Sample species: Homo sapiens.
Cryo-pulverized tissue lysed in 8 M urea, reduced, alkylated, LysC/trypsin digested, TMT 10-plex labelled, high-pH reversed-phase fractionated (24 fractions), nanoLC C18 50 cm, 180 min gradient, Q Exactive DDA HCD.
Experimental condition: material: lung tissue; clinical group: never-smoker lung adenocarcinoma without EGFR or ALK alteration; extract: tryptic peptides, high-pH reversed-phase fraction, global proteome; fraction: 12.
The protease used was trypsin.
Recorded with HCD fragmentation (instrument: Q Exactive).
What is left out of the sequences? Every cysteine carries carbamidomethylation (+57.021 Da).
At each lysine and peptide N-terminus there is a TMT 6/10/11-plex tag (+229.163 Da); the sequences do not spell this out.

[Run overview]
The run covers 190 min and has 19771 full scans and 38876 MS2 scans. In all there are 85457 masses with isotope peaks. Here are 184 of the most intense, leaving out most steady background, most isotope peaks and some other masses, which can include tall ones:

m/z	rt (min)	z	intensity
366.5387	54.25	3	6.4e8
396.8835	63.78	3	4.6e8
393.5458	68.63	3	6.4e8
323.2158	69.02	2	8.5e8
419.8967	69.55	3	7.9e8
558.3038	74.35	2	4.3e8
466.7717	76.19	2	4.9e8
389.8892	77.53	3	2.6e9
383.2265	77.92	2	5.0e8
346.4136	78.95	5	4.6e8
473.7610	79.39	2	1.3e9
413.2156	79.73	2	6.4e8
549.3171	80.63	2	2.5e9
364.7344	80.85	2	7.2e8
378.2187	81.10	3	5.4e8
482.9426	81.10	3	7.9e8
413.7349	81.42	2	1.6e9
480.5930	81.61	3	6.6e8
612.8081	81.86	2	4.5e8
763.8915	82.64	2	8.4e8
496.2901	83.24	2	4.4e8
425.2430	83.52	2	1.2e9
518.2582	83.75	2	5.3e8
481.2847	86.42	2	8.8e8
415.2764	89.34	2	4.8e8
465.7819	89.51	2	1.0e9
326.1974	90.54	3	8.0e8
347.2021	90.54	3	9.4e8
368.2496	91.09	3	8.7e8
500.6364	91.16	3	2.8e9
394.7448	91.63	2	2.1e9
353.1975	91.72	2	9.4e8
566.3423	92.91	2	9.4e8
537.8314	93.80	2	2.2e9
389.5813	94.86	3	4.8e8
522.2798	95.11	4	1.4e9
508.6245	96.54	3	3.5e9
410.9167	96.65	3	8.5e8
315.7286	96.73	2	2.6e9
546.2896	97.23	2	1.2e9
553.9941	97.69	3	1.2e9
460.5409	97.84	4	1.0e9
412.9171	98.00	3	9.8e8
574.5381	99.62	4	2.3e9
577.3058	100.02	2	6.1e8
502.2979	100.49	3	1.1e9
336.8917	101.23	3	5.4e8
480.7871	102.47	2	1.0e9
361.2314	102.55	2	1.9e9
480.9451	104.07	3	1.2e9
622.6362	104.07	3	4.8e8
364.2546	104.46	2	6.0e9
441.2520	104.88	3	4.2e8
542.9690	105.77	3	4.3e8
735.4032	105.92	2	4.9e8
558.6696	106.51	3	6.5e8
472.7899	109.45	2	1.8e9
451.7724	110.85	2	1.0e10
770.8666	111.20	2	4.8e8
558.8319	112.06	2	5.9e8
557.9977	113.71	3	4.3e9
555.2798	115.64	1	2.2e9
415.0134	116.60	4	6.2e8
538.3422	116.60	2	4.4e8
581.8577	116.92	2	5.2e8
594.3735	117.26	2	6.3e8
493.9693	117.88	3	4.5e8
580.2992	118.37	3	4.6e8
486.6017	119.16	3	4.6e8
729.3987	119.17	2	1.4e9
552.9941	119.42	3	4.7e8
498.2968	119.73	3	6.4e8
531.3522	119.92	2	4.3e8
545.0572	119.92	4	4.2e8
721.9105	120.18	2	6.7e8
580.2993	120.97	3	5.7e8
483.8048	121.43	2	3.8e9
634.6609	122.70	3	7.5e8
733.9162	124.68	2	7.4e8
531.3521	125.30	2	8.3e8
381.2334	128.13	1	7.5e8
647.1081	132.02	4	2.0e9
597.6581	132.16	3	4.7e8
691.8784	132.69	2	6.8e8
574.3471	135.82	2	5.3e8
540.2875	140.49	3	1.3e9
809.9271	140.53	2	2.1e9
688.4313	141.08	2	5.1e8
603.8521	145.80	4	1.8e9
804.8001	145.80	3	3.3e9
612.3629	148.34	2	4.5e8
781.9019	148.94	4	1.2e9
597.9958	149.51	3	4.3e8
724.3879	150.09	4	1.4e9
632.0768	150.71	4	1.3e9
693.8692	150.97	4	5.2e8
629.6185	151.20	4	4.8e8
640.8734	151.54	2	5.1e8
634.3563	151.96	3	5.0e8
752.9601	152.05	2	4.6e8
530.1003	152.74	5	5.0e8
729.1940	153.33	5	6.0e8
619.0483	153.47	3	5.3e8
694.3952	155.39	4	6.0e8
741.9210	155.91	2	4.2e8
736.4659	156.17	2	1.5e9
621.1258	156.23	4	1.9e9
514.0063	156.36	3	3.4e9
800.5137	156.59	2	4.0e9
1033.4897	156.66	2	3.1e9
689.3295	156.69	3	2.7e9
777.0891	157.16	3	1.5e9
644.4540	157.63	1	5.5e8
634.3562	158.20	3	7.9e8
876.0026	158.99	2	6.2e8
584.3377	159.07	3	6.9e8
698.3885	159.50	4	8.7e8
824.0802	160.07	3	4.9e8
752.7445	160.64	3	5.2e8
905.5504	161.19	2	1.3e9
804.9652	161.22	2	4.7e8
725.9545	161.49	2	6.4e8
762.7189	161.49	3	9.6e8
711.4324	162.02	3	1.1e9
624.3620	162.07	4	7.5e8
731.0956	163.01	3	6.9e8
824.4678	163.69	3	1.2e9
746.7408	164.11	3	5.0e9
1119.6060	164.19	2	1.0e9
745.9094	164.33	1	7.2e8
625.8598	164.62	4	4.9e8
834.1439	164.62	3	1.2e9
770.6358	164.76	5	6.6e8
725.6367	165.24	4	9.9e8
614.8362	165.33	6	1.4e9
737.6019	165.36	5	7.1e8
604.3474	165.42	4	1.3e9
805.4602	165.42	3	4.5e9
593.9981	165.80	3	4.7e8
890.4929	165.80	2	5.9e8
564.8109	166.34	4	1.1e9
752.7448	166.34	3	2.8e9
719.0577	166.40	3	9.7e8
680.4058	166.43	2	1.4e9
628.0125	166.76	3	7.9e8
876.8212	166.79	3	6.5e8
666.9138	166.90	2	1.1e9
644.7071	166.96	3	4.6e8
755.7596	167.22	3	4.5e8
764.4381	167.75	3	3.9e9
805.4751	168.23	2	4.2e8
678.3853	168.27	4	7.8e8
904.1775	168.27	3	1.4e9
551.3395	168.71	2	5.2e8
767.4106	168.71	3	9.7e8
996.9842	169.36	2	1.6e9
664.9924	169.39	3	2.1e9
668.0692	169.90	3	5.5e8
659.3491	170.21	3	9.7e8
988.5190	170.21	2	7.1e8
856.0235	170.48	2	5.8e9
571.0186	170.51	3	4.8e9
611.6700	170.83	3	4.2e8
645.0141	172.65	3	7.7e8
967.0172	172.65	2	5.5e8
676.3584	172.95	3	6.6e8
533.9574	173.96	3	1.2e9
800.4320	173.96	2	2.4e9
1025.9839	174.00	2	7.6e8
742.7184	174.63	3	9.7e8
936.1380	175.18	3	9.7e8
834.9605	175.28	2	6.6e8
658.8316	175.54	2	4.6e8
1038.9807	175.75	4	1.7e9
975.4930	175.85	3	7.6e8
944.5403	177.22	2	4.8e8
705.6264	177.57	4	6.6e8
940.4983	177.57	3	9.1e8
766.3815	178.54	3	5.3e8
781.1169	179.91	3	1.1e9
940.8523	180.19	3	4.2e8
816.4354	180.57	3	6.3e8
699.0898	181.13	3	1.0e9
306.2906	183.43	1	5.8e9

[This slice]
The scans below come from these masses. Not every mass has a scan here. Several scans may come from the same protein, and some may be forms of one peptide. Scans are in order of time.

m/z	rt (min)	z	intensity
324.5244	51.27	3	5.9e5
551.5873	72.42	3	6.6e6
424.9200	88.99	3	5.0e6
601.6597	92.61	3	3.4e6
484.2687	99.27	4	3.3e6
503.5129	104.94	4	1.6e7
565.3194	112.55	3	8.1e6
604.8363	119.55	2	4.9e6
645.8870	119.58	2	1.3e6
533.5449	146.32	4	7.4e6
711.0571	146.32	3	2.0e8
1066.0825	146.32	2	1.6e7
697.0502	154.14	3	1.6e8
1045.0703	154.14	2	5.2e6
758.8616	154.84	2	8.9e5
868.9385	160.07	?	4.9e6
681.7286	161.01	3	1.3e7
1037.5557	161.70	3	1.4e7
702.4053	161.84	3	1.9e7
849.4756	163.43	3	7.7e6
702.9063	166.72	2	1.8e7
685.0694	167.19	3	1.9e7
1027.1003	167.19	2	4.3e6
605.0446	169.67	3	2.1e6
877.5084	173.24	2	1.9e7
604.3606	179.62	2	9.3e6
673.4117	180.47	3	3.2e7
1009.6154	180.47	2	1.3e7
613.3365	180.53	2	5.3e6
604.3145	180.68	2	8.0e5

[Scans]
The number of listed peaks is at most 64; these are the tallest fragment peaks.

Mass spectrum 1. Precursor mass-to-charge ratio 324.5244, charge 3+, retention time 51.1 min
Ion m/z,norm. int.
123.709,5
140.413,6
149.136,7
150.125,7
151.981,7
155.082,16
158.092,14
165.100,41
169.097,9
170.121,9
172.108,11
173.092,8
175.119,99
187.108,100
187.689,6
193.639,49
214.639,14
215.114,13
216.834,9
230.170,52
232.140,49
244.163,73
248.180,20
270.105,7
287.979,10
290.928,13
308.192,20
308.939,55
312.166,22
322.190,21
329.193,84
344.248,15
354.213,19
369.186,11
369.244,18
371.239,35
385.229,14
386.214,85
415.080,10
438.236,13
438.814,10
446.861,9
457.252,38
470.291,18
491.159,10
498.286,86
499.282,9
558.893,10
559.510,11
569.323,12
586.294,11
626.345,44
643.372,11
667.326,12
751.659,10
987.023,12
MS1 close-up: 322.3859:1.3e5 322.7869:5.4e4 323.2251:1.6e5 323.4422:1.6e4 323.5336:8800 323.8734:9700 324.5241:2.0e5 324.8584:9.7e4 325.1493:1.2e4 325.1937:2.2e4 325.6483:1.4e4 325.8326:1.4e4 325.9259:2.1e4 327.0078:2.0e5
Best hit: REAGPGR
Confidence: 99%
Source protein: La-related protein 4B (LARP4B, Q92615)
Explained peaks:
y1	175.12
b2-NH3	498.29
y4	386.21
y3	329.19
intact tag	230.17
b1++	193.64
y2	232.14
b4-NH3	626.35
y3++	165.10
y5	457.25
y3-NH3	312.17
b4++	322.19
int(GP)	155.08
y1-NH3	158.09
y2-NH3	215.11
b3-NH3	569.32
y6	586.29
y4-NH3	369.19
b4	643.37

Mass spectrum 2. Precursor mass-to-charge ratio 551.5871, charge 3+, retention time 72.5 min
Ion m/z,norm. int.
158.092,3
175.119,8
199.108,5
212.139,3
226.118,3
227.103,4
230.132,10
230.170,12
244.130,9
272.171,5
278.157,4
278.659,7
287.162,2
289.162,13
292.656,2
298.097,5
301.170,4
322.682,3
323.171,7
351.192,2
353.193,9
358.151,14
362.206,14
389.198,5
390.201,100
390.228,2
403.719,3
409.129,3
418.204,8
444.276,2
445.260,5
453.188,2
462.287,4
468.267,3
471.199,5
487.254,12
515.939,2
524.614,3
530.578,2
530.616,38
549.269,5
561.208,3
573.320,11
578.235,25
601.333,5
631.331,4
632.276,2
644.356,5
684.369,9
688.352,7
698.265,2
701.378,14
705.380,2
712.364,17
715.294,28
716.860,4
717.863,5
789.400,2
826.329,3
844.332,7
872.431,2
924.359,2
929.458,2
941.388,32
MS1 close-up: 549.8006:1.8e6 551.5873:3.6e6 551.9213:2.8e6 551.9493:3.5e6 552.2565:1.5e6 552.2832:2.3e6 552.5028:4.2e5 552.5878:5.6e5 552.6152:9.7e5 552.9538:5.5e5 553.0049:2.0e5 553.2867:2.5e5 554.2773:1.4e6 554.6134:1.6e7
Best hit: CPPQPEHCEGGR
Confidence: 99%
Source protein: Serine protease HTRA1 (HTRA1, Q92743)
Explained peaks:
b1	390.20
y8	941.39
y6	715.29
y5	578.24
b4	712.36
a1	362.21
y6++	358.15
y3	289.16
intact tag	230.17
b2	487.25
a4	684.37
y1	175.12
y4	418.20
y7	844.33
int(PPQ)	323.17
int(PPQPE)	549.27
y8++	471.20
int(HC)	298.10
int(PE-CO)	199.11
int(PE)	227.10
y7-H2O	826.33
y5-NH3	561.21
int(PQ)	226.12
y1-NH3	158.09
y6-NH3	698.27
y8-NH3	924.36
y11++	632.28
Another precursor seems to contribute: GASQAGM(+15.99)TGYGRPR, 3+, precursor 551.95. Ions: y2 272.17, b3 445.26, b4 573.32, b5 644.36, b6 701.38, y6 705.38

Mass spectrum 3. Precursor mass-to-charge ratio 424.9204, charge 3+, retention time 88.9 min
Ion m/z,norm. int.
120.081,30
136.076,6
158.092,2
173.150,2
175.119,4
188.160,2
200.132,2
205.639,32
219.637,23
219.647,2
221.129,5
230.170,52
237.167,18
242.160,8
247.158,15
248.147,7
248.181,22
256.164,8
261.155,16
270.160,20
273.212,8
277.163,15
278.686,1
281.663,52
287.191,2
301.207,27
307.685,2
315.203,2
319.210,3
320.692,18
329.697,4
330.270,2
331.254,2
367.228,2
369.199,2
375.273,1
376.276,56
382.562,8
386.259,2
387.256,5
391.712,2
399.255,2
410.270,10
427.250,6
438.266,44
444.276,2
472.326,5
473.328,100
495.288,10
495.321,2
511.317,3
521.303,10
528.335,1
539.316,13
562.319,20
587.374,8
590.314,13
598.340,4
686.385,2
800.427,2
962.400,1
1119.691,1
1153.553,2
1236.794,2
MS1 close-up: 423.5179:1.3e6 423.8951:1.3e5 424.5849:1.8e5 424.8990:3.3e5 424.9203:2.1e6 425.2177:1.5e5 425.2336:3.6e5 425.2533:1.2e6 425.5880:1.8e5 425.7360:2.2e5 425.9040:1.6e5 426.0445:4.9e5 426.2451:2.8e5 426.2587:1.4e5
Best hit: AHTFNPK
Confidence: 98%
Source protein: Cytosol aminopeptidase (LAP3, P28838)
Explained peaks:
y2	473.33
y1	376.28
intact tag	230.17
b2	438.27
Imm-F	120.08
b1	301.21
b2++	219.64
b3++	270.16
y2++	237.17
b3-H2O++	261.16
b3	539.32
b3-H2O	521.30
a2	410.27
a1	273.21
y3	587.37
a3	511.32
b5-H2O++	391.71
b5	800.43
b4	686.39

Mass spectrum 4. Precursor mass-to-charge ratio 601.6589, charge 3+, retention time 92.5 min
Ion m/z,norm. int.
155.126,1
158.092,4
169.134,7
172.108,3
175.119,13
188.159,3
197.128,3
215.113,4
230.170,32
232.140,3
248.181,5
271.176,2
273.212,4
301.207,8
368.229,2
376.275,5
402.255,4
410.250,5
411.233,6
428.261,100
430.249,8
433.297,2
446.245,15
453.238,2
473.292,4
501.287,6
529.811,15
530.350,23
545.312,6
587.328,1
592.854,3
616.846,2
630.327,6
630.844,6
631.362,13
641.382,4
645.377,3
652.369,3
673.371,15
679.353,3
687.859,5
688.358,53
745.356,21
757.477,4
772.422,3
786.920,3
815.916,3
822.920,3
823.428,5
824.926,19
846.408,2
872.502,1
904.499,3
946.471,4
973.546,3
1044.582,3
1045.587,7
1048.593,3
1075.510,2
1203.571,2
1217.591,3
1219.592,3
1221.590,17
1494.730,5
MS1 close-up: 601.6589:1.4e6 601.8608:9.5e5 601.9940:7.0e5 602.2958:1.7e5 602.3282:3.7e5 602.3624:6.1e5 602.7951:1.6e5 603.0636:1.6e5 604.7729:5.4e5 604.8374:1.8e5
Best hit: AEAEDTGKDPVGR
Confidence: 99%
Source protein: Multimerin-2 (MMRN2, Q9H8L6)
Explained peaks:
y4	428.26
b9++	688.36
intact tag	230.17
b5	745.36
y8++	529.81
y1	175.12
int(DTGK)	631.36
b2	430.25
b1	301.21
int(PV-CO)	169.13
y4-NH3	411.23
b4	630.33
b8++	630.84
b3	501.29
y4-H2O	410.25
a2	402.26
a1	273.21
a3	473.29
y1-NH3	158.09
y2-NH3	215.11
int(PV)	197.13
y2	232.14
b9-H2O++	679.35
b6	846.41
y9++	587.33

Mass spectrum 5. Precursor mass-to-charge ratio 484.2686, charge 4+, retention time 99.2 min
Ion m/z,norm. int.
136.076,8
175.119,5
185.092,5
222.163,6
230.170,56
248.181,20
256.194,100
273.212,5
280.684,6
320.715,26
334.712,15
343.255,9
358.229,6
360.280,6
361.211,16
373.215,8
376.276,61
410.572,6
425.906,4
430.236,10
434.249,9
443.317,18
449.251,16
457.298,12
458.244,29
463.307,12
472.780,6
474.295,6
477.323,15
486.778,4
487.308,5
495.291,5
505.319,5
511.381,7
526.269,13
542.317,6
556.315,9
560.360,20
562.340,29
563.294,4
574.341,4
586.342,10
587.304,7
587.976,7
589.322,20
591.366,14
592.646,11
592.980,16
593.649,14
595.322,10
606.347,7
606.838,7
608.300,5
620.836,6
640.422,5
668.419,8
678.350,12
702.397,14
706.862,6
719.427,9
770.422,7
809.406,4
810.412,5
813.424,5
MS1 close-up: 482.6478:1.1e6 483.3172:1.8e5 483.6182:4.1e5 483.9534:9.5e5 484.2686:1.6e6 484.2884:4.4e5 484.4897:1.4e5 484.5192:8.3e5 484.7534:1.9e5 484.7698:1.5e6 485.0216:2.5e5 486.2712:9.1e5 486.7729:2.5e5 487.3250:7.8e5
Best hit: MIDRNLREDGEK
Confidence: 99%
Source protein: Guanine nucleotide-binding protein G(i) subunit alpha-3 (GNAI3, P08754) (or a close relative)
Explained peaks:
y1	376.28
intact tag	230.17
y3	562.34
b9+++	458.24
b3	589.32
b1	361.21
y9+++	449.25
b9-NH3++	678.35
b5++	430.24
y8++	595.32
b7-NH3++	556.32
b4++	373.22
b10-NH3++	706.86
b2	474.30
b8-NH3++	620.84
y2	505.32
y2-H2O	487.31
b6++	486.78

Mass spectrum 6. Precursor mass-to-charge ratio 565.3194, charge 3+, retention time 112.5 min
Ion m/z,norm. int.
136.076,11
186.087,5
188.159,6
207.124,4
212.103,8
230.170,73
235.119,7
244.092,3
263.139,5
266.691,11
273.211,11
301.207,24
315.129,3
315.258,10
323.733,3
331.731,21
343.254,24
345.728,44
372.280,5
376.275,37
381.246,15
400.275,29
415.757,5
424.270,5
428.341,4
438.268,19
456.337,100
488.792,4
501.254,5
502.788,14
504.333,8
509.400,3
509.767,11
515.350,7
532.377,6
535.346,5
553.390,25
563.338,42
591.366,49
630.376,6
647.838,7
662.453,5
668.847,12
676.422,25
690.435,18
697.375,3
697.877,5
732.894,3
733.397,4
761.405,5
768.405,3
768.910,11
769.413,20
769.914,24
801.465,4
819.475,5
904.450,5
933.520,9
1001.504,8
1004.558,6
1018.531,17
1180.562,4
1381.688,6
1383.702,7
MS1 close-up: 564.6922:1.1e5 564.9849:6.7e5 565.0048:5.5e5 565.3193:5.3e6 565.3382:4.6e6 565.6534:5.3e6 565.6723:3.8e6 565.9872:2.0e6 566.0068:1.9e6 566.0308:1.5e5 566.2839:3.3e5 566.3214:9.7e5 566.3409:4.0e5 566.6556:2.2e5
Best hit: AVYLPNCDRK
Confidence: 99%
Source protein: Insulin-like growth factor-binding protein 5 (IGFBP5, P24593)
Explained peaks:
intact tag	230.17
b3	563.34
y1	376.28
b2	400.28
b4	676.42
b1	301.21
y6	1018.53
a1	273.21
y6++	509.77
y2++	266.69
Imm-Y	136.08
y6-NH3	1001.50
y2-NH3	515.35
y8++	647.84
y2	532.38
y3-NH3	630.38
y6-NH3++	501.25
a2	372.28
y5-NH3	904.45
a3	535.35
y9++	697.38
Another precursor seems to contribute: LLPHANEVSQK, 3+, precursor 565.34. Ions: b2 456.34, y2 504.33, b3 553.39, y3 591.37, y4 690.44, y5 819.48, y6 933.52, y7 1004.56

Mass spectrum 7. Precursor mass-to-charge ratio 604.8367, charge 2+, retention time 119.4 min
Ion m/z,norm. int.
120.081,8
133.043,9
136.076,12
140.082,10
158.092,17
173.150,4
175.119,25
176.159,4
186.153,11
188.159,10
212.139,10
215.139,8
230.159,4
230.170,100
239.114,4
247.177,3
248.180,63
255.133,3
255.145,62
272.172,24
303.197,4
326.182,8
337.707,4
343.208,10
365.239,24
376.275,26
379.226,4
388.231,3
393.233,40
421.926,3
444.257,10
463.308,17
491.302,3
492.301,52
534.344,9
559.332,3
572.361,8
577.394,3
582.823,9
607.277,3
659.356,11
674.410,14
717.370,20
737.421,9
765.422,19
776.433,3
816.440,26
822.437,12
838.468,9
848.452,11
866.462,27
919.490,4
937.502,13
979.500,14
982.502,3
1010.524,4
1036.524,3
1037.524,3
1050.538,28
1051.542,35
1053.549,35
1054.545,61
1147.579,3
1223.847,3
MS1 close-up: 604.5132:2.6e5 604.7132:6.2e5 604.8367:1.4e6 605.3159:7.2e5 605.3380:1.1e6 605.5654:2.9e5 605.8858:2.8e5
Best hit: YVLCTAPR
Confidence: 99%
Source protein: DNA replication licensing factor MCM3 (MCM3, P25205)
Explained peaks:
intact tag	230.17
y2-NH3	255.15
b2	492.30
b1	393.23
b5	866.46
y7	816.44
y1	175.12
a1	365.24
y2	272.17
y6	717.37
b4	765.42
y1-NH3	158.09
b6	937.50
Imm-Y	136.08
b5-H2O	848.45
y4	444.26
y3	343.21
Imm-C(cam)	133.04
a5	838.47
a4	737.42
y3-NH3	326.18
b6-H2O	919.49
a3	577.39

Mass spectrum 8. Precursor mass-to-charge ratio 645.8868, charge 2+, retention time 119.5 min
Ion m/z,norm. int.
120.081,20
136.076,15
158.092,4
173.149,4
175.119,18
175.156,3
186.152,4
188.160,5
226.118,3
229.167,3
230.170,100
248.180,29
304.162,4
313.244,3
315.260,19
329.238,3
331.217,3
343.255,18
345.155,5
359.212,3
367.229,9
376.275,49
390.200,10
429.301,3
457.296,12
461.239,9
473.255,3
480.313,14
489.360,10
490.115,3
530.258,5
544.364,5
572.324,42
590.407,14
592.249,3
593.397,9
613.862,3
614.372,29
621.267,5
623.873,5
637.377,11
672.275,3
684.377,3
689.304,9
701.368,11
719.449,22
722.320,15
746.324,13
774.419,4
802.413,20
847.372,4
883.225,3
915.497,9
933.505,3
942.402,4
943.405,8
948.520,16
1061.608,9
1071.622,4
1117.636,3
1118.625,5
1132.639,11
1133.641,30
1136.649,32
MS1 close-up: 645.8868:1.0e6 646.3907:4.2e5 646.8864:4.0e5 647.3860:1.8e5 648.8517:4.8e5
Best hit: LNDETIK
Confidence: 99%
Source protein: E3 ubiquitin-protein ligase MYCBP2 (MYCBP2, O75592)
Explained peaks:
intact tag	230.17
y1	376.28
b3	572.32
y4	719.45
b5	802.41
a1	315.26
b1	343.26
y6	948.52
y3	590.41
b2	457.30
precursor-NH3++	637.38
b4	701.37
y2	489.36
b6	915.50
a5	774.42
a2	429.30

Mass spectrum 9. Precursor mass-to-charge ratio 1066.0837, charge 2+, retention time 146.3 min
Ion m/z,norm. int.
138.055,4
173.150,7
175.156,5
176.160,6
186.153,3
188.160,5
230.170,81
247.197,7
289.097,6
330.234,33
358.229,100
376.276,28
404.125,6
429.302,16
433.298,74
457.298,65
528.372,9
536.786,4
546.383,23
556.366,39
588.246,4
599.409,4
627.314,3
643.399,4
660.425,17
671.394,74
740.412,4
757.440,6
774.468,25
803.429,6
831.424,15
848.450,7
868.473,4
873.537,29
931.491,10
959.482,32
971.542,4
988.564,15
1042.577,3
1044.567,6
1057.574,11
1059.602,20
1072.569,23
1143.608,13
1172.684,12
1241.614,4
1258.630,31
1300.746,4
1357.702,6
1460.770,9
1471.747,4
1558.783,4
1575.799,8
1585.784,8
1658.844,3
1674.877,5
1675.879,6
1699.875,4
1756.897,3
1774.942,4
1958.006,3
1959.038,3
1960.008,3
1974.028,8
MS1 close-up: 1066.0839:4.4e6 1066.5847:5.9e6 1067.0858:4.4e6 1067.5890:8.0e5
Best hit: QVVDCQLADVNNIGK
Confidence: 99%
Source protein: Cytosol aminopeptidase (LAP3, P28838)
Explained peaks:
b1	358.23
intact tag	230.17
y2	433.30
b4	671.39
b2	457.30
b3	556.37
a1	330.23
b6	959.48
b9	1258.63
y6	873.54
y1	376.28
y5	774.47
y3	546.38
b7	1072.57
y8	1059.60
y4	660.43
a2	429.30
y7	988.56
b5	831.42
b8	1143.61
y9	1172.68
precursor-NH3++	1057.57
a6	931.49
y11	1460.77
a3	528.37
b12	1585.78
y12	1575.80
a5	803.43
y13 M+1	1675.88
a7	1044.57
int(CQ)	289.10
b10	1357.70
y5-NH3	757.44
int(DCQ)	404.13
y13	1674.88
y12-NH3	1558.78
b11	1471.75
y7-NH3	971.54
y10	1300.75
b9-NH3	1241.61
y4-NH3	643.40
y8-NH3	1042.58

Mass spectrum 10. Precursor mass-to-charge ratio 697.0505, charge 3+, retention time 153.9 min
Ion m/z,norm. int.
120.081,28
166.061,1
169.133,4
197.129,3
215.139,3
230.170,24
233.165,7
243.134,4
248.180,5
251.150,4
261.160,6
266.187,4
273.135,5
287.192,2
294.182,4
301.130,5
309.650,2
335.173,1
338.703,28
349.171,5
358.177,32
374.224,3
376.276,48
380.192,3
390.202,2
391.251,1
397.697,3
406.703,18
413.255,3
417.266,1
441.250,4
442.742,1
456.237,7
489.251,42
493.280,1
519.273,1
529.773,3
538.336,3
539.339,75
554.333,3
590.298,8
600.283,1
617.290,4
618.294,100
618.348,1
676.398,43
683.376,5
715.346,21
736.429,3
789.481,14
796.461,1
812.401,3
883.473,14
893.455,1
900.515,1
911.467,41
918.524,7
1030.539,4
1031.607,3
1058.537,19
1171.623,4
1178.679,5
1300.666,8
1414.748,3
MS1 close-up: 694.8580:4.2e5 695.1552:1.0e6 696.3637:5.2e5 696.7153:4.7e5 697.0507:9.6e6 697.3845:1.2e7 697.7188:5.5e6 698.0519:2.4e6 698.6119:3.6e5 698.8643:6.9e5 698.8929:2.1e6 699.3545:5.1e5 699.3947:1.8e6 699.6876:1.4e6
Best hit: GSDEPPVFLEIHYK
Confidence: 99%
Source protein: Cytosol aminopeptidase (LAP3, P28838)
Explained peaks:
b4	618.29
y2	539.34
y1	376.28
y3	676.40
b3	489.25
b7	911.47
Imm-F	120.08
y3++	338.70
intact tag	230.17
b5	715.35
b8	1058.54
a7	883.47
y4	789.48
b10	1300.67
a4	590.30
int(FL-CO)	233.17
y5	918.52
int(FL)	261.16
int(HY-CO)	273.14
int(HY)	301.13
y7	1178.68
int(PPVFLE)	683.38
int(IH)	251.15
int(LE)	243.13
a8	1030.54
int(PPV)	294.18
int(PPVF)	441.25
int(PV-CO)	169.13
b9	1171.62
int(EIH)	380.19
b6	812.40
int(PV)	197.13
int(LE-CO)	215.14
y6	1031.61
b2	374.22
y10++	736.43
int(PPVFL)	554.33
int(FLE)	390.20
b1	287.19
y5-H2O	900.52
b4-H2O	600.28
int(LEIH)	493.28
b7-H2O	893.46

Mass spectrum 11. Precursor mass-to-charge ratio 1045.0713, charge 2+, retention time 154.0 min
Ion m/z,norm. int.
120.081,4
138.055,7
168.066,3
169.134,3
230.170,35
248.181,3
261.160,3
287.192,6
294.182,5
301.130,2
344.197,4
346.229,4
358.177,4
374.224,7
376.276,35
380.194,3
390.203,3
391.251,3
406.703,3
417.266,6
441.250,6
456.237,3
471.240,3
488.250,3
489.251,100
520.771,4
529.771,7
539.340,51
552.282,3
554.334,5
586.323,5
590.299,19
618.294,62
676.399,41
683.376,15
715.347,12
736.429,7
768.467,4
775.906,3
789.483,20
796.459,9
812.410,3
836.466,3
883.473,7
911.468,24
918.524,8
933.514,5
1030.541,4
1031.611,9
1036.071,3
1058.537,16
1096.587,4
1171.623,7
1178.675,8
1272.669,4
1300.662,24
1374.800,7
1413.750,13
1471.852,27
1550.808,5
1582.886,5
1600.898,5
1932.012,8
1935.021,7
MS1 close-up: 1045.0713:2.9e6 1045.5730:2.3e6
The same neutral mass as scan 10, in a different charge state and at about the same time. Recurring here: scan 10's y1, y2, y3, y4, y5, y6, y7 and y10++.
Best hit: GSDEPPVFLEIHYK
Confidence: 99%
Source protein: Cytosol aminopeptidase (LAP3, P28838)
Explained peaks:
b3	489.25
b4	618.29
y2	539.34
y3	676.40
intact tag	230.17
y1	376.28
y10	1471.85
b10	1300.66
b7	911.47
y4	789.48
a4	590.30
b8	1058.54
int(PPVFLE)	683.38
b11	1413.75
b5	715.35
y6	1031.61
y5	918.52
y7	1178.68
b9	1171.62
y10++	736.43
y9	1374.80
a7	883.47
b2	374.22
int(PPVF)	441.25
b1	287.19
y11-H2O	1582.89
int(PPVFL)	554.33
y11	1600.90
int(PVFLE)	586.32
int(PPV)	294.18
b12	1550.81
int(PVF)	344.20
a10	1272.67
Imm-F	120.08
a2	346.23
a8	1030.54
precursor-H2O++	1036.07
int(EIH)	380.19
b12++	775.91
int(FL)	261.16
b3-H2O	471.24
int(FLE)	390.20
int(HY)	301.13

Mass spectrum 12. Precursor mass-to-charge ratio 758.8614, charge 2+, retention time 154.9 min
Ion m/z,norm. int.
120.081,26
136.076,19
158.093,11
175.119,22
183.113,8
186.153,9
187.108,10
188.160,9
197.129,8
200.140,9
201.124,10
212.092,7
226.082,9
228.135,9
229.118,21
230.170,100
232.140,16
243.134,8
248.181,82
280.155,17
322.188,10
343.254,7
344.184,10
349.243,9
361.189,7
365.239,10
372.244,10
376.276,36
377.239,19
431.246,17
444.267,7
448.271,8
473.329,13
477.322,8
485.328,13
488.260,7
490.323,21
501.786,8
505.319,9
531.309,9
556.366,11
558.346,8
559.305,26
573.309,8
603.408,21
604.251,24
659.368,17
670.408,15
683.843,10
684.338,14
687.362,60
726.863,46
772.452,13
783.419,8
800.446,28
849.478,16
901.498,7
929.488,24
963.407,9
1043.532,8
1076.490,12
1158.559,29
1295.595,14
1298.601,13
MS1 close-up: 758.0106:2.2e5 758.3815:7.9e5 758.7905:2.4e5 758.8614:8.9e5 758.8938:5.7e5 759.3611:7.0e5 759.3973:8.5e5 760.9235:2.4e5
Best hit: FILMDCM(+15.99)EGR
Confidence: 95%
Source protein: Ragulator complex protein LAMTOR2 (LAMTOR2, Q9Y2Q5)
Explained peaks:
intact tag	230.17
precursor-CH4SO++	726.86
Imm-F	120.08
y5-CH4SO	604.25
y1	175.12
b2	490.32
b3	603.41
b1	377.24
y2	232.14
b5	849.48
y9-CH4SO	1076.49
y1-NH3	158.09
y8-CH4SO	963.41
a1	349.24

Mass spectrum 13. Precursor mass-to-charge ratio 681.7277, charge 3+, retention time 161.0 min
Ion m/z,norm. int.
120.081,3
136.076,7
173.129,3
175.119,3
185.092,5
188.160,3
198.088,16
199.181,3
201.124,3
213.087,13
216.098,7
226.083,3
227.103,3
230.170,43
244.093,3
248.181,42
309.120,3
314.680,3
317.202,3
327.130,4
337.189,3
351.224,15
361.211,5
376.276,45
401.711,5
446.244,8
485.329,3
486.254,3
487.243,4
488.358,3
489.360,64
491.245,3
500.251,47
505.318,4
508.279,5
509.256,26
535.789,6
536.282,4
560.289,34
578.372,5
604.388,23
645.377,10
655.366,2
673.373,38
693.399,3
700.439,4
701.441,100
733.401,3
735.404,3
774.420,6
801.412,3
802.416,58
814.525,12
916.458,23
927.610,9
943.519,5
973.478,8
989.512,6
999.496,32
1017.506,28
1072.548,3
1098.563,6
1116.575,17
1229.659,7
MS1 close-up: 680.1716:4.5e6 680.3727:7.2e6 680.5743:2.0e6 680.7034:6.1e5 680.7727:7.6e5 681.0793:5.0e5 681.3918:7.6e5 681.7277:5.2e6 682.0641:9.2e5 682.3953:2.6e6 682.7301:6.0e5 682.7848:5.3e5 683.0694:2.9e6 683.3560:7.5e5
Best hit: SENLENTVIIPDIK
Confidence: 99%
Source protein: E3 ubiquitin-protein ligase MYCBP2 (MYCBP2, O75592)
Explained peaks:
y4	701.44
y2	489.36
b5	802.42
y1	376.28
intact tag	230.17
b4	673.37
b3	560.29
b7-H2O	999.50
b7	1017.51
b6	916.46
y3	604.39
b8	1116.58
int(NT-H2O)	198.09
y4++	351.22
int(PD)	213.09
y5	814.53
a4	645.38
y6	927.61
b2	446.24
b9	1229.66
int(NT)	216.10
b8-H2O	1098.56
a7	989.51
a5	774.42
int(PD-CO)	185.09
int(EN-H2O)	226.08
int(EN)	244.09
b1	317.20
int(TV)	201.12
int(TV-CO)	173.13
b4-H2O	655.37

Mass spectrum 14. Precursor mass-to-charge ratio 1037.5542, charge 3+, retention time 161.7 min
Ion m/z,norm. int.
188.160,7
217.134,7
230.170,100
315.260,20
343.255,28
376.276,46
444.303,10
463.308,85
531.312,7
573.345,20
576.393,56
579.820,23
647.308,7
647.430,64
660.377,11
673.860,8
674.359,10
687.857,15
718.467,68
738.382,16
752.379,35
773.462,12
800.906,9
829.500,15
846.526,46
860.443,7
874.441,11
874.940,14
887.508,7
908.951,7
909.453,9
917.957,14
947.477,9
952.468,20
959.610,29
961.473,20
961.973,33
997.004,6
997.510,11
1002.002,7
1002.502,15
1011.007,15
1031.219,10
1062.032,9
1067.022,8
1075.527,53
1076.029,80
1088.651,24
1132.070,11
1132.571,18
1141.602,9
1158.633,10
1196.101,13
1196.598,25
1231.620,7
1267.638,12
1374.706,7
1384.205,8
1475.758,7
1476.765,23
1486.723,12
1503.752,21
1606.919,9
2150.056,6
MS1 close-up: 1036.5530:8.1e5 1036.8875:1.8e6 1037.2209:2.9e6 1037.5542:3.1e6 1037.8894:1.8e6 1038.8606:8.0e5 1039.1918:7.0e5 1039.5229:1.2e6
Best hit: LTESINRDSEEPFSSVEIQAALSK via the M+2 peak
Confidence: 99%
Source protein: DNA replication licensing factor MCM3 (MCM3, P25205)
Explained peaks:
intact tag	230.17
y2	463.31
b17++ M+1	1076.03
y5	718.47
y4	647.43
y3	576.39
b17++	1075.53
y6	846.53
y1	376.28
b11++	752.38
b15++ M+1	961.97
y7	959.61
b1	343.26
b19++ M+1	1196.60
y8	1088.65
a11 M+1	1476.77
b8++	579.82
b11	1503.75
b3	573.35
a1	315.26
b15-H2O++	952.47
b15++	961.47
b18++ M+1	1132.57
b16-NH3++	1002.50
y6-NH3	829.50
b10++	687.86
b16++	1011.01
b13++ M+1	874.94
b14++	917.96
b19++	1196.10
b5	773.46
b11-NH3	1486.72
b4	660.38
b13++	874.44
b18++	1132.07
b8	1158.63
b2	444.30
precursor-NH3+++	1031.22
b14-H2O++ M+1	909.45
b12++	800.91
b8-NH3	1141.60
b17-NH3++	1067.02
b6	887.51
b20++	1231.62
a11	1475.76
b16-H2O++	1002.00
b14-H2O++	908.95
b10	1374.71
int(PFSSVE)	647.31
b17	2150.06

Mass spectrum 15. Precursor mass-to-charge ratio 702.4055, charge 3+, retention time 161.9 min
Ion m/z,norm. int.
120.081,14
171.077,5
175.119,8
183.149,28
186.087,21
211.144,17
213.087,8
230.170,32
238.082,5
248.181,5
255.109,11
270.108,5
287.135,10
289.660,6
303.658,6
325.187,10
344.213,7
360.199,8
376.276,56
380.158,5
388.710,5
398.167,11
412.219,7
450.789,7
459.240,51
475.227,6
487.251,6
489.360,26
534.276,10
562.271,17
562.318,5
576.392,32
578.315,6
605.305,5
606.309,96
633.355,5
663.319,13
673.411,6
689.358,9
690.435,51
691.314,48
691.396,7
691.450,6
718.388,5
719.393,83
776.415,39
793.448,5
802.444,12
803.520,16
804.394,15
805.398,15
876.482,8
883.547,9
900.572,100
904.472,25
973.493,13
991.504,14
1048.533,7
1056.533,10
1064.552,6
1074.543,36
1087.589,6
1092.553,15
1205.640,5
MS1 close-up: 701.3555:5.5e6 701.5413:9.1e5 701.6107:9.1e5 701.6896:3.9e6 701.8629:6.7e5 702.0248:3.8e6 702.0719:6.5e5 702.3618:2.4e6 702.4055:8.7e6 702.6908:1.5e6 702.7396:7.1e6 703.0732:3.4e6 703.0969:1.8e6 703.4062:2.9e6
Best hit: NDFIGQSTIPLNSLK
Confidence: 99%
Source protein: 1-phosphatidylinositol 4,5-bisphosphate phosphodiesterase delta-1 (PLCD1, P51178)
Explained peaks:
y6	900.57
b3	606.31
b4	719.39
y1	376.28
y4	690.44
b2	459.24
b5	776.42
b8-H2O	1074.54
intact tag	230.17
y3	576.39
int(IP-CO)	183.15
y2	489.36
b6	904.47
int(GQ)	186.09
int(IP)	211.14
y5	803.52
b8	1092.55
Imm-F	120.08
b7	991.50
b7-H2O	973.49
int(PLN)	325.19
y6-NH3	883.55
a6	876.48
b1	344.21
a4	691.40
y6++	450.79
int(PLNS)	412.22
y4-NH3	673.41
a3	578.32
a8	1064.55
b9	1205.64

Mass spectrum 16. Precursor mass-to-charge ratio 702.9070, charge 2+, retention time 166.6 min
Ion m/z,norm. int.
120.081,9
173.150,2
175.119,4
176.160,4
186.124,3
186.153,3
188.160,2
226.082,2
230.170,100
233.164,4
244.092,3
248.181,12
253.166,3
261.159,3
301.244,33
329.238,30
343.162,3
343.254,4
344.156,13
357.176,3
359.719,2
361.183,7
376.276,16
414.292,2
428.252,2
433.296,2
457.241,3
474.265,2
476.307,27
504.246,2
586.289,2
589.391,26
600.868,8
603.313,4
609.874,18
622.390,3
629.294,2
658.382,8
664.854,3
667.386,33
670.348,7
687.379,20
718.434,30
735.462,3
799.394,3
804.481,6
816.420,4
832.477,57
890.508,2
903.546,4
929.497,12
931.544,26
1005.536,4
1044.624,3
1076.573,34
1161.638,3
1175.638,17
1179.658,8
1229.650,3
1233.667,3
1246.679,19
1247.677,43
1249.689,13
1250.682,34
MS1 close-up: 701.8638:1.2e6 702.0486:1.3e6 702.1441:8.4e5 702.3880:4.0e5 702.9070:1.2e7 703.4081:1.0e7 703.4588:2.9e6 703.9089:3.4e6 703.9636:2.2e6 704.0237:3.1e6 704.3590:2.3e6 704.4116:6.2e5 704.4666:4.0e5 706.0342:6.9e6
Best hit: VFLENVIRDA
Confidence: 99%
Source protein: Histone H4 (H4C1, P62805)
Explained peaks:
intact tag	230.17
b5	832.48
y9	1076.57
a1	301.24
b4	718.43
b1	329.24
b2	476.31
b3	589.39
b6	931.54
y6	687.38
y3-NH3	344.16
y8	929.50
Imm-F	120.08
b9++	658.38
b8++	600.87
y3	361.18
y6-NH3	670.35
a5	804.48
a6	903.55
y7	816.42
int(FL-CO)	233.16
b7	1044.62
y7-NH3	799.39
y4-NH3	457.24
int(EN)	244.09
int(LEN)	357.18
int(FL)	261.16
int(ENV)	343.16
y4	474.27
int(EN-H2O)	226.08
int(FLEN)	504.25

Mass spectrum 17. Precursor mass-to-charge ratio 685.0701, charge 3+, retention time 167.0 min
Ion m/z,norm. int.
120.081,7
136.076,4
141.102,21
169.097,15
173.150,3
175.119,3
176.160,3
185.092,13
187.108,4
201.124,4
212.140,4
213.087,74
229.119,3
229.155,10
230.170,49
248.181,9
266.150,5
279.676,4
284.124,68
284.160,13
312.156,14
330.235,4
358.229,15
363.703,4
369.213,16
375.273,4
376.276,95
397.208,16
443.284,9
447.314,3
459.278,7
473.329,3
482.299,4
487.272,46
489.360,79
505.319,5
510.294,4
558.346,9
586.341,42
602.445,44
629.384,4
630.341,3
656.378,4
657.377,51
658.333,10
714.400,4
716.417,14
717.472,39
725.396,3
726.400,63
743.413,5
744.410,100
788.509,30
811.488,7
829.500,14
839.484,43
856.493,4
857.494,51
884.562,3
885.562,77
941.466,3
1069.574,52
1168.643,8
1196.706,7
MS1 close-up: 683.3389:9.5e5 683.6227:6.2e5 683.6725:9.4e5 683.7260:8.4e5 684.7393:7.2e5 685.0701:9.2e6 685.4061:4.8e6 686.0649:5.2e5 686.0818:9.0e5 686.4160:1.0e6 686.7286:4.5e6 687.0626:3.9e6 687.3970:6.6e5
Best hit: QEVASLPDVPADLLK
Confidence: 99%
Source protein: Aspartyl/asparaginyl beta-hydroxylase (ASPH, Q12797)
Explained peaks:
b5	744.41
y1	376.28
y2	489.36
y6	885.56
int(PD)	213.09
int(PAD)	284.12
b5-H2O	726.40
b8	1069.57
b6	857.49
b4	657.38
intact tag	230.17
b2	487.27
y3	602.45
b6-H2O	839.48
b3	586.34
y4	717.47
y5	788.51
int(PA-CO)	141.10
int(PADL)	397.21
int(ASLP)	369.21
int(PA)	169.10
b1	358.23
int(PDV)	312.16
a5	716.42
a6	829.50
int(PD-CO)	185.09
a3	558.35
y6++	443.28
b9	1168.64
y9	1196.71
a2	459.28
a1	330.24
int(SL)	201.12
int(PADLL)	510.29
a4	629.38
int(EV)	229.12

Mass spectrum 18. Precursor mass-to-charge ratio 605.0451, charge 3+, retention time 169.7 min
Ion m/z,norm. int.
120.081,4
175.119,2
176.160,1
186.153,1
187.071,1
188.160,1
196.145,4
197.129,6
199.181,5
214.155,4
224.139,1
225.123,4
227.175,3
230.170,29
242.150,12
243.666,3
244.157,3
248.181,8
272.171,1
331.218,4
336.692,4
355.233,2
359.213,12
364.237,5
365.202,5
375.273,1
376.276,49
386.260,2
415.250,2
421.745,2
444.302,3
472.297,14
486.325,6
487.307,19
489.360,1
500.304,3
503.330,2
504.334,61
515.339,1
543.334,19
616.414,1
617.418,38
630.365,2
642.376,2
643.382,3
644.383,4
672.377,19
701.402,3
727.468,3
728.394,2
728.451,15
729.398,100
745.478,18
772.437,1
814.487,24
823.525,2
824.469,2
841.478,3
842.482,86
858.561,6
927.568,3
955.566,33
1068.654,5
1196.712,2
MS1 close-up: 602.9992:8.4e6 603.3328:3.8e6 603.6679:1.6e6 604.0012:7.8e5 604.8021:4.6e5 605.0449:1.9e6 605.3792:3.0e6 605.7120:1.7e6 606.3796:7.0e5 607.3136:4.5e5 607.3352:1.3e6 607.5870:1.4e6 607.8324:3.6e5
Best hit: ELAEGLLLQIQK
Confidence: 99%
Source protein: NLR family CARD domain-containing protein 4 (NLRC4, Q9NPP4)
Explained peaks:
b5	729.40
b6	842.48
y2	504.33
y1	376.28
y3	617.42
b7	955.57
intact tag	230.17
a6	814.49
b3	543.33
b4	672.38
y2-NH3	487.31
y4	745.48
y4-NH3	728.45
b2	472.30
b1	359.21
int(LQ)	242.15
y5	858.56
y6++	486.33
int(LL-CO)	199.18
b8	1068.65
a4	644.38
int(LQ-CO)	214.16
a1	331.22
int(LL)	227.18
a2	444.30
a7	927.57
a5	701.40
y2-NH3++	244.16
y4-H2O	727.47
b9	1196.71
b6-H2O	824.47
int(LLQ)	355.23
int(EG)	187.07
a3	515.34

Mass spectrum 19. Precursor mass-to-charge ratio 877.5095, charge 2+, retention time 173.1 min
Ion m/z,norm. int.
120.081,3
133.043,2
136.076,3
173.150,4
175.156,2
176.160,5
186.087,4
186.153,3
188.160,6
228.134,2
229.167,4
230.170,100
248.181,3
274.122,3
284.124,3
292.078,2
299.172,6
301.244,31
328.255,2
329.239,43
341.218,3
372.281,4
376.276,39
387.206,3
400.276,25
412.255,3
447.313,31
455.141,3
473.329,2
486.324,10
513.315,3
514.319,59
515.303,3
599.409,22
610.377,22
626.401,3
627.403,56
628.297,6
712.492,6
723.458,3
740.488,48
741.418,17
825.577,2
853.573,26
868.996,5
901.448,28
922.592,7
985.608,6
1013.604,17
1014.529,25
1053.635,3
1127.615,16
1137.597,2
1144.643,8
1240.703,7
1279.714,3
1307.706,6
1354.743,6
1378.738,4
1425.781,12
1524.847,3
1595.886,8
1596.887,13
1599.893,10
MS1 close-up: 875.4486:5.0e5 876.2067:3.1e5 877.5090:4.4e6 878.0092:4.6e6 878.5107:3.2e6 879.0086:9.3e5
Best hit: VANLLLCMYAK
Confidence: 99%
Source protein: Ragulator complex protein LAMTOR2 (LAMTOR2, Q9Y2Q5)
Explained peaks:
intact tag	230.17
b3	514.32
b4	627.40
b5	740.49
b1	329.24
y1	376.28
y2	447.31
a1	301.24
y5	901.45
b6	853.57
b2	400.28
y6	1014.53
y3	610.38
a4	599.41
b7	1013.60
y4	741.42
y7	1127.62
y10	1425.78
a3	486.32
b8	1144.64
y8	1240.70
a5	712.49
y9	1354.74
a7	985.61
int(ANL)	299.17
b9	1307.71
precursor-NH3++	869.00
a2	372.28
b10	1378.74
int(AN)	186.09
a9	1279.71
int(LC)	274.12
int(ANLL)	412.26
int(NLL)	341.22
int(LLC)	387.21
int(CMY)	455.14
b5-NH3	723.46
Imm-Y	136.08
int(CM)	292.08
Imm-C(cam)	133.04
int(NL)	228.13
a6	825.58

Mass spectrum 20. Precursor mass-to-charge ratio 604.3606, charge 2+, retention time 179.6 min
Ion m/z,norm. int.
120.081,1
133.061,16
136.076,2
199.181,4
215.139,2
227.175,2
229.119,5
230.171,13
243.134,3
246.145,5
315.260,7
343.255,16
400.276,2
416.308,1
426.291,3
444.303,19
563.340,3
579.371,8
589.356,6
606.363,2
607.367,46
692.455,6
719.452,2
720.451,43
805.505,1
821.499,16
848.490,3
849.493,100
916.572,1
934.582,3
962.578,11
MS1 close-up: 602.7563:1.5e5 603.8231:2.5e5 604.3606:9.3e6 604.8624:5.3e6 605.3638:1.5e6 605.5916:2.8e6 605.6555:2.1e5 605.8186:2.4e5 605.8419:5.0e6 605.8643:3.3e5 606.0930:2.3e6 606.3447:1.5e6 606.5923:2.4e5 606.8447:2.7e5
Best hit: ITYLELLN
Confidence: 99%
Source protein: Endophilin-B1 (SH3GLB1, Q9Y371)
Explained peaks:
b5	849.49
b3	607.37
b4	720.45
b2	444.30
b1	343.26
y1	133.06
a5	821.50
intact tag	230.17
b6	962.58
a3	579.37
a1	315.26
b3-H2O	589.36
a4	692.46
y2	246.15
y2-NH3	229.12
int(LL-CO)	199.18
a6	934.58
b2-H2O	426.29
int(LE)	243.13
Imm-Y	136.08
int(LE-CO)	215.14
int(LL)	227.18
a2	416.31

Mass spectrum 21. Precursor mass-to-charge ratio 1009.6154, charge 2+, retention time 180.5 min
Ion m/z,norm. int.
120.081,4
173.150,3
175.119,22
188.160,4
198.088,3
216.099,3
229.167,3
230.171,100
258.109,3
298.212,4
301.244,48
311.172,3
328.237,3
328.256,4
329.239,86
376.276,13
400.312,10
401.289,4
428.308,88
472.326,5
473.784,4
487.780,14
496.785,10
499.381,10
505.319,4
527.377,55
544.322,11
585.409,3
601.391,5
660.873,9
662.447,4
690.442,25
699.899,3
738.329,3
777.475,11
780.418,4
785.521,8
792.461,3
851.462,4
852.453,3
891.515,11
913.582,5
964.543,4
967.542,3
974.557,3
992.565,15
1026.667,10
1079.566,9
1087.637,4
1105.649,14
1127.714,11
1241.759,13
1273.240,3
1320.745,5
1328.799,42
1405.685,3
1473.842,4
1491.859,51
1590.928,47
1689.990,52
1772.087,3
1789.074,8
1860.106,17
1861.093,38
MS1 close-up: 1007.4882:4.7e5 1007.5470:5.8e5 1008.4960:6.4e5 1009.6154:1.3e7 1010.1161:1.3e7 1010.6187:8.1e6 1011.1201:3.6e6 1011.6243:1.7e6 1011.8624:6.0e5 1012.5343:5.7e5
Best hit: VVVYSNTIQSIIAIIR
Confidence: 99%
Source protein: Guanine nucleotide-binding protein G(i) subunit alpha-3 (GNAI3, P08754)
Explained peaks:
intact tag	230.17
b2	428.31
b1	329.24
b3	527.38
y15	1689.99
y13	1491.86
a1	301.24
y14	1590.93
y12	1328.80
b4	690.44
y1	175.12
b7	992.57
b8	1105.65
y11	1241.76
b6	891.52
y10	1127.71
b5	777.48
a3	499.38
a2	400.31
y9	1026.67
y7	785.52
y4	472.33
y8	913.58
b10	1320.75
y13-H2O	1473.84
y9-NH3++	505.32
a4	662.45
y3	401.29
int(IIA)	298.21
b8-H2O	1087.64
b7-H2O	974.56
int(NT)	216.10
int(NT-H2O)	198.09
y5	585.41

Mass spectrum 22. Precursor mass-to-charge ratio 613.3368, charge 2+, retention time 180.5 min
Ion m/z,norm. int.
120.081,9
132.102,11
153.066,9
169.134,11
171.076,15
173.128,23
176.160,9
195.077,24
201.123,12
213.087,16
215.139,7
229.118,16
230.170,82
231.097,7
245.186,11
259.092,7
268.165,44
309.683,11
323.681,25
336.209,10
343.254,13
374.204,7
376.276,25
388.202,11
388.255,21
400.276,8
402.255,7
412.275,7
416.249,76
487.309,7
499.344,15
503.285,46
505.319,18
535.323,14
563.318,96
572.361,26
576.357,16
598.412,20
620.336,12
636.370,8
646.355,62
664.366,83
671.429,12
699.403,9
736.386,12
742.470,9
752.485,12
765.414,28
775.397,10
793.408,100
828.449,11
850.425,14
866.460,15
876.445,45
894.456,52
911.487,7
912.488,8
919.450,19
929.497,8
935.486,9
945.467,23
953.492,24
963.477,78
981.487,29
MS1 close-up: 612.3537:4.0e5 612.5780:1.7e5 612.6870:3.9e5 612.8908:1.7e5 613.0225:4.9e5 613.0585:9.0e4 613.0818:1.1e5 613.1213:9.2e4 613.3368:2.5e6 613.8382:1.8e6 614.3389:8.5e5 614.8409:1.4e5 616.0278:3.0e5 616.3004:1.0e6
Best hit: WFTETSII
Confidence: 99%
Source protein: Guanine nucleotide-binding protein G(i) subunit alpha-3 (GNAI3, P08754)
Explained peaks:
b4	793.41
b2	563.32
b3	664.37
intact tag	230.17
b6-H2O	963.48
b1	416.25
b3-H2O	646.36
b5	894.46
b5-H2O	876.45
b6	981.49
a4	765.41
a6	953.49
int(SI-CO)	173.13
a1	388.26
int(TE-H2O)	213.09
a5	866.46
a2	535.32
int(SI)	201.12
y1	132.10
y2	245.19
b4-H2O	775.40
Imm-F	120.08
a3	636.37
int(TE)	231.10

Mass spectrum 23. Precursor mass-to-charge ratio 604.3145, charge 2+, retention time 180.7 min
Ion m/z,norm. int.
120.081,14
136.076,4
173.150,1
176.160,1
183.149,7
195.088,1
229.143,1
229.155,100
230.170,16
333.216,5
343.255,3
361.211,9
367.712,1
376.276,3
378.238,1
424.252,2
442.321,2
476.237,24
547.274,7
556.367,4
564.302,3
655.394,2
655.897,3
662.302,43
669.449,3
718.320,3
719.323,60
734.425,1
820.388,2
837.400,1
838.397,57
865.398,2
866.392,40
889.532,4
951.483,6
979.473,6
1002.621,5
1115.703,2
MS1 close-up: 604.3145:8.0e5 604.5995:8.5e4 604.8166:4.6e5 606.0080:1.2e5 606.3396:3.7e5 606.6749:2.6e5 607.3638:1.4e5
Best hit: MDADGFLPI
Confidence: 99%
Source protein: La-related protein 1 (LARP1, Q6PKG0)
Explained peaks:
y2	229.16
b5	719.32
a6	838.40
b4	662.30
b6	866.39
b2	476.24
intact tag	230.17
Imm-F	120.08
b1	361.21
b3	547.27
a7	951.48
b7	979.47
a1	333.22

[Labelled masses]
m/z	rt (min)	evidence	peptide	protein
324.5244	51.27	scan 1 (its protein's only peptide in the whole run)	REAGPGR	LARP4B (rests on one peptide)
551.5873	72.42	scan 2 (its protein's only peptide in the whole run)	CPPQPEHCEGGR	HTRA1 (rests on one peptide)
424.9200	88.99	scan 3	AHTFNPK	LAP3
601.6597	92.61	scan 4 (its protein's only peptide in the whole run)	AEAEDTGKDPVGR	MMRN2 (rests on one peptide)
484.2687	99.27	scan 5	MIDRNLREDGEK	GNAI3 (or a close relative)
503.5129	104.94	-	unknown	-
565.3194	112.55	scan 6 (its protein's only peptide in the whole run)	AVYLPNCDRK	IGFBP5 (rests on one peptide)
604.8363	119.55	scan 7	YVLCTAPR	MCM3
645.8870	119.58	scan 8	LNDETIK	MYCBP2
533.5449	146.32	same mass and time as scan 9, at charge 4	QVVDCQLADVNNIGK	LAP3
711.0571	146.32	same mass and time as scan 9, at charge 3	QVVDCQLADVNNIGK	LAP3
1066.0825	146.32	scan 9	QVVDCQLADVNNIGK	LAP3
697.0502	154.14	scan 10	GSDEPPVFLEIHYK	LAP3
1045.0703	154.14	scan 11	GSDEPPVFLEIHYK	LAP3
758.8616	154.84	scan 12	FILMDCM(+15.99)EGR	LAMTOR2
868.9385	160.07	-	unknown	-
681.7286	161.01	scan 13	SENLENTVIIPDIK	MYCBP2
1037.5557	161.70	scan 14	LTESINRDSEEPFSSVEIQAALSK via the M+2 peak	MCM3
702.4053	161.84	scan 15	NDFIGQSTIPLNSLK	PLCD1
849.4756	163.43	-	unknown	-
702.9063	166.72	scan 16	VFLENVIRDA	H4C1
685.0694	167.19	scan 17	QEVASLPDVPADLLK	ASPH
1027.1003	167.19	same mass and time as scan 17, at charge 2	QEVASLPDVPADLLK	ASPH
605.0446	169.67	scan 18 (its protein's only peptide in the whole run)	ELAEGLLLQIQK	NLRC4 (rests on one peptide)
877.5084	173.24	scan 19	VANLLLCMYAK	LAMTOR2
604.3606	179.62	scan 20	ITYLELLN	SH3GLB1
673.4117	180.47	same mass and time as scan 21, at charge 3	VVVYSNTIQSIIAIIR	GNAI3
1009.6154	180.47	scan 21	VVVYSNTIQSIIAIIR	GNAI3
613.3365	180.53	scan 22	WFTETSII	GNAI3
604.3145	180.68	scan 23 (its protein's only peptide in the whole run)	MDADGFLPI	LARP1 (rests on one peptide)

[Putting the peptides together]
- Scans 3, 9, 10 and 11: 3 peptides of Cytosol aminopeptidase (LAP3, P28838). These scans cover residues 254-267, 378-384 and 441-455 of its 519 residues.
- Scans 5, 21 and 22: 3 peptides of Guanine nucleotide-binding protein G(i) subunit alpha-3 (GNAI3, P08754). These scans cover residues 18-29, 71-86 and 258-265 of its 354 residues. 1 of the peptides could also come from a close relative.
- Scans 7 and 14: 2 peptides of DNA replication licensing factor MCM3 (MCM3, P25205). These scans cover residues 357-364 and 768-791 of its 808 residues.
- Scans 8 and 13: 2 peptides of E3 ubiquitin-protein ligase MYCBP2 (MYCBP2, O75592). These scans cover residues 127-140 and 2517-2523 of its 4678 residues.
- Scans 12 and 19: 2 peptides of Ragulator complex protein LAMTOR2 (LAMTOR2, Q9Y2Q5). These scans cover residues 71-80 and 86-96 of its 125 residues.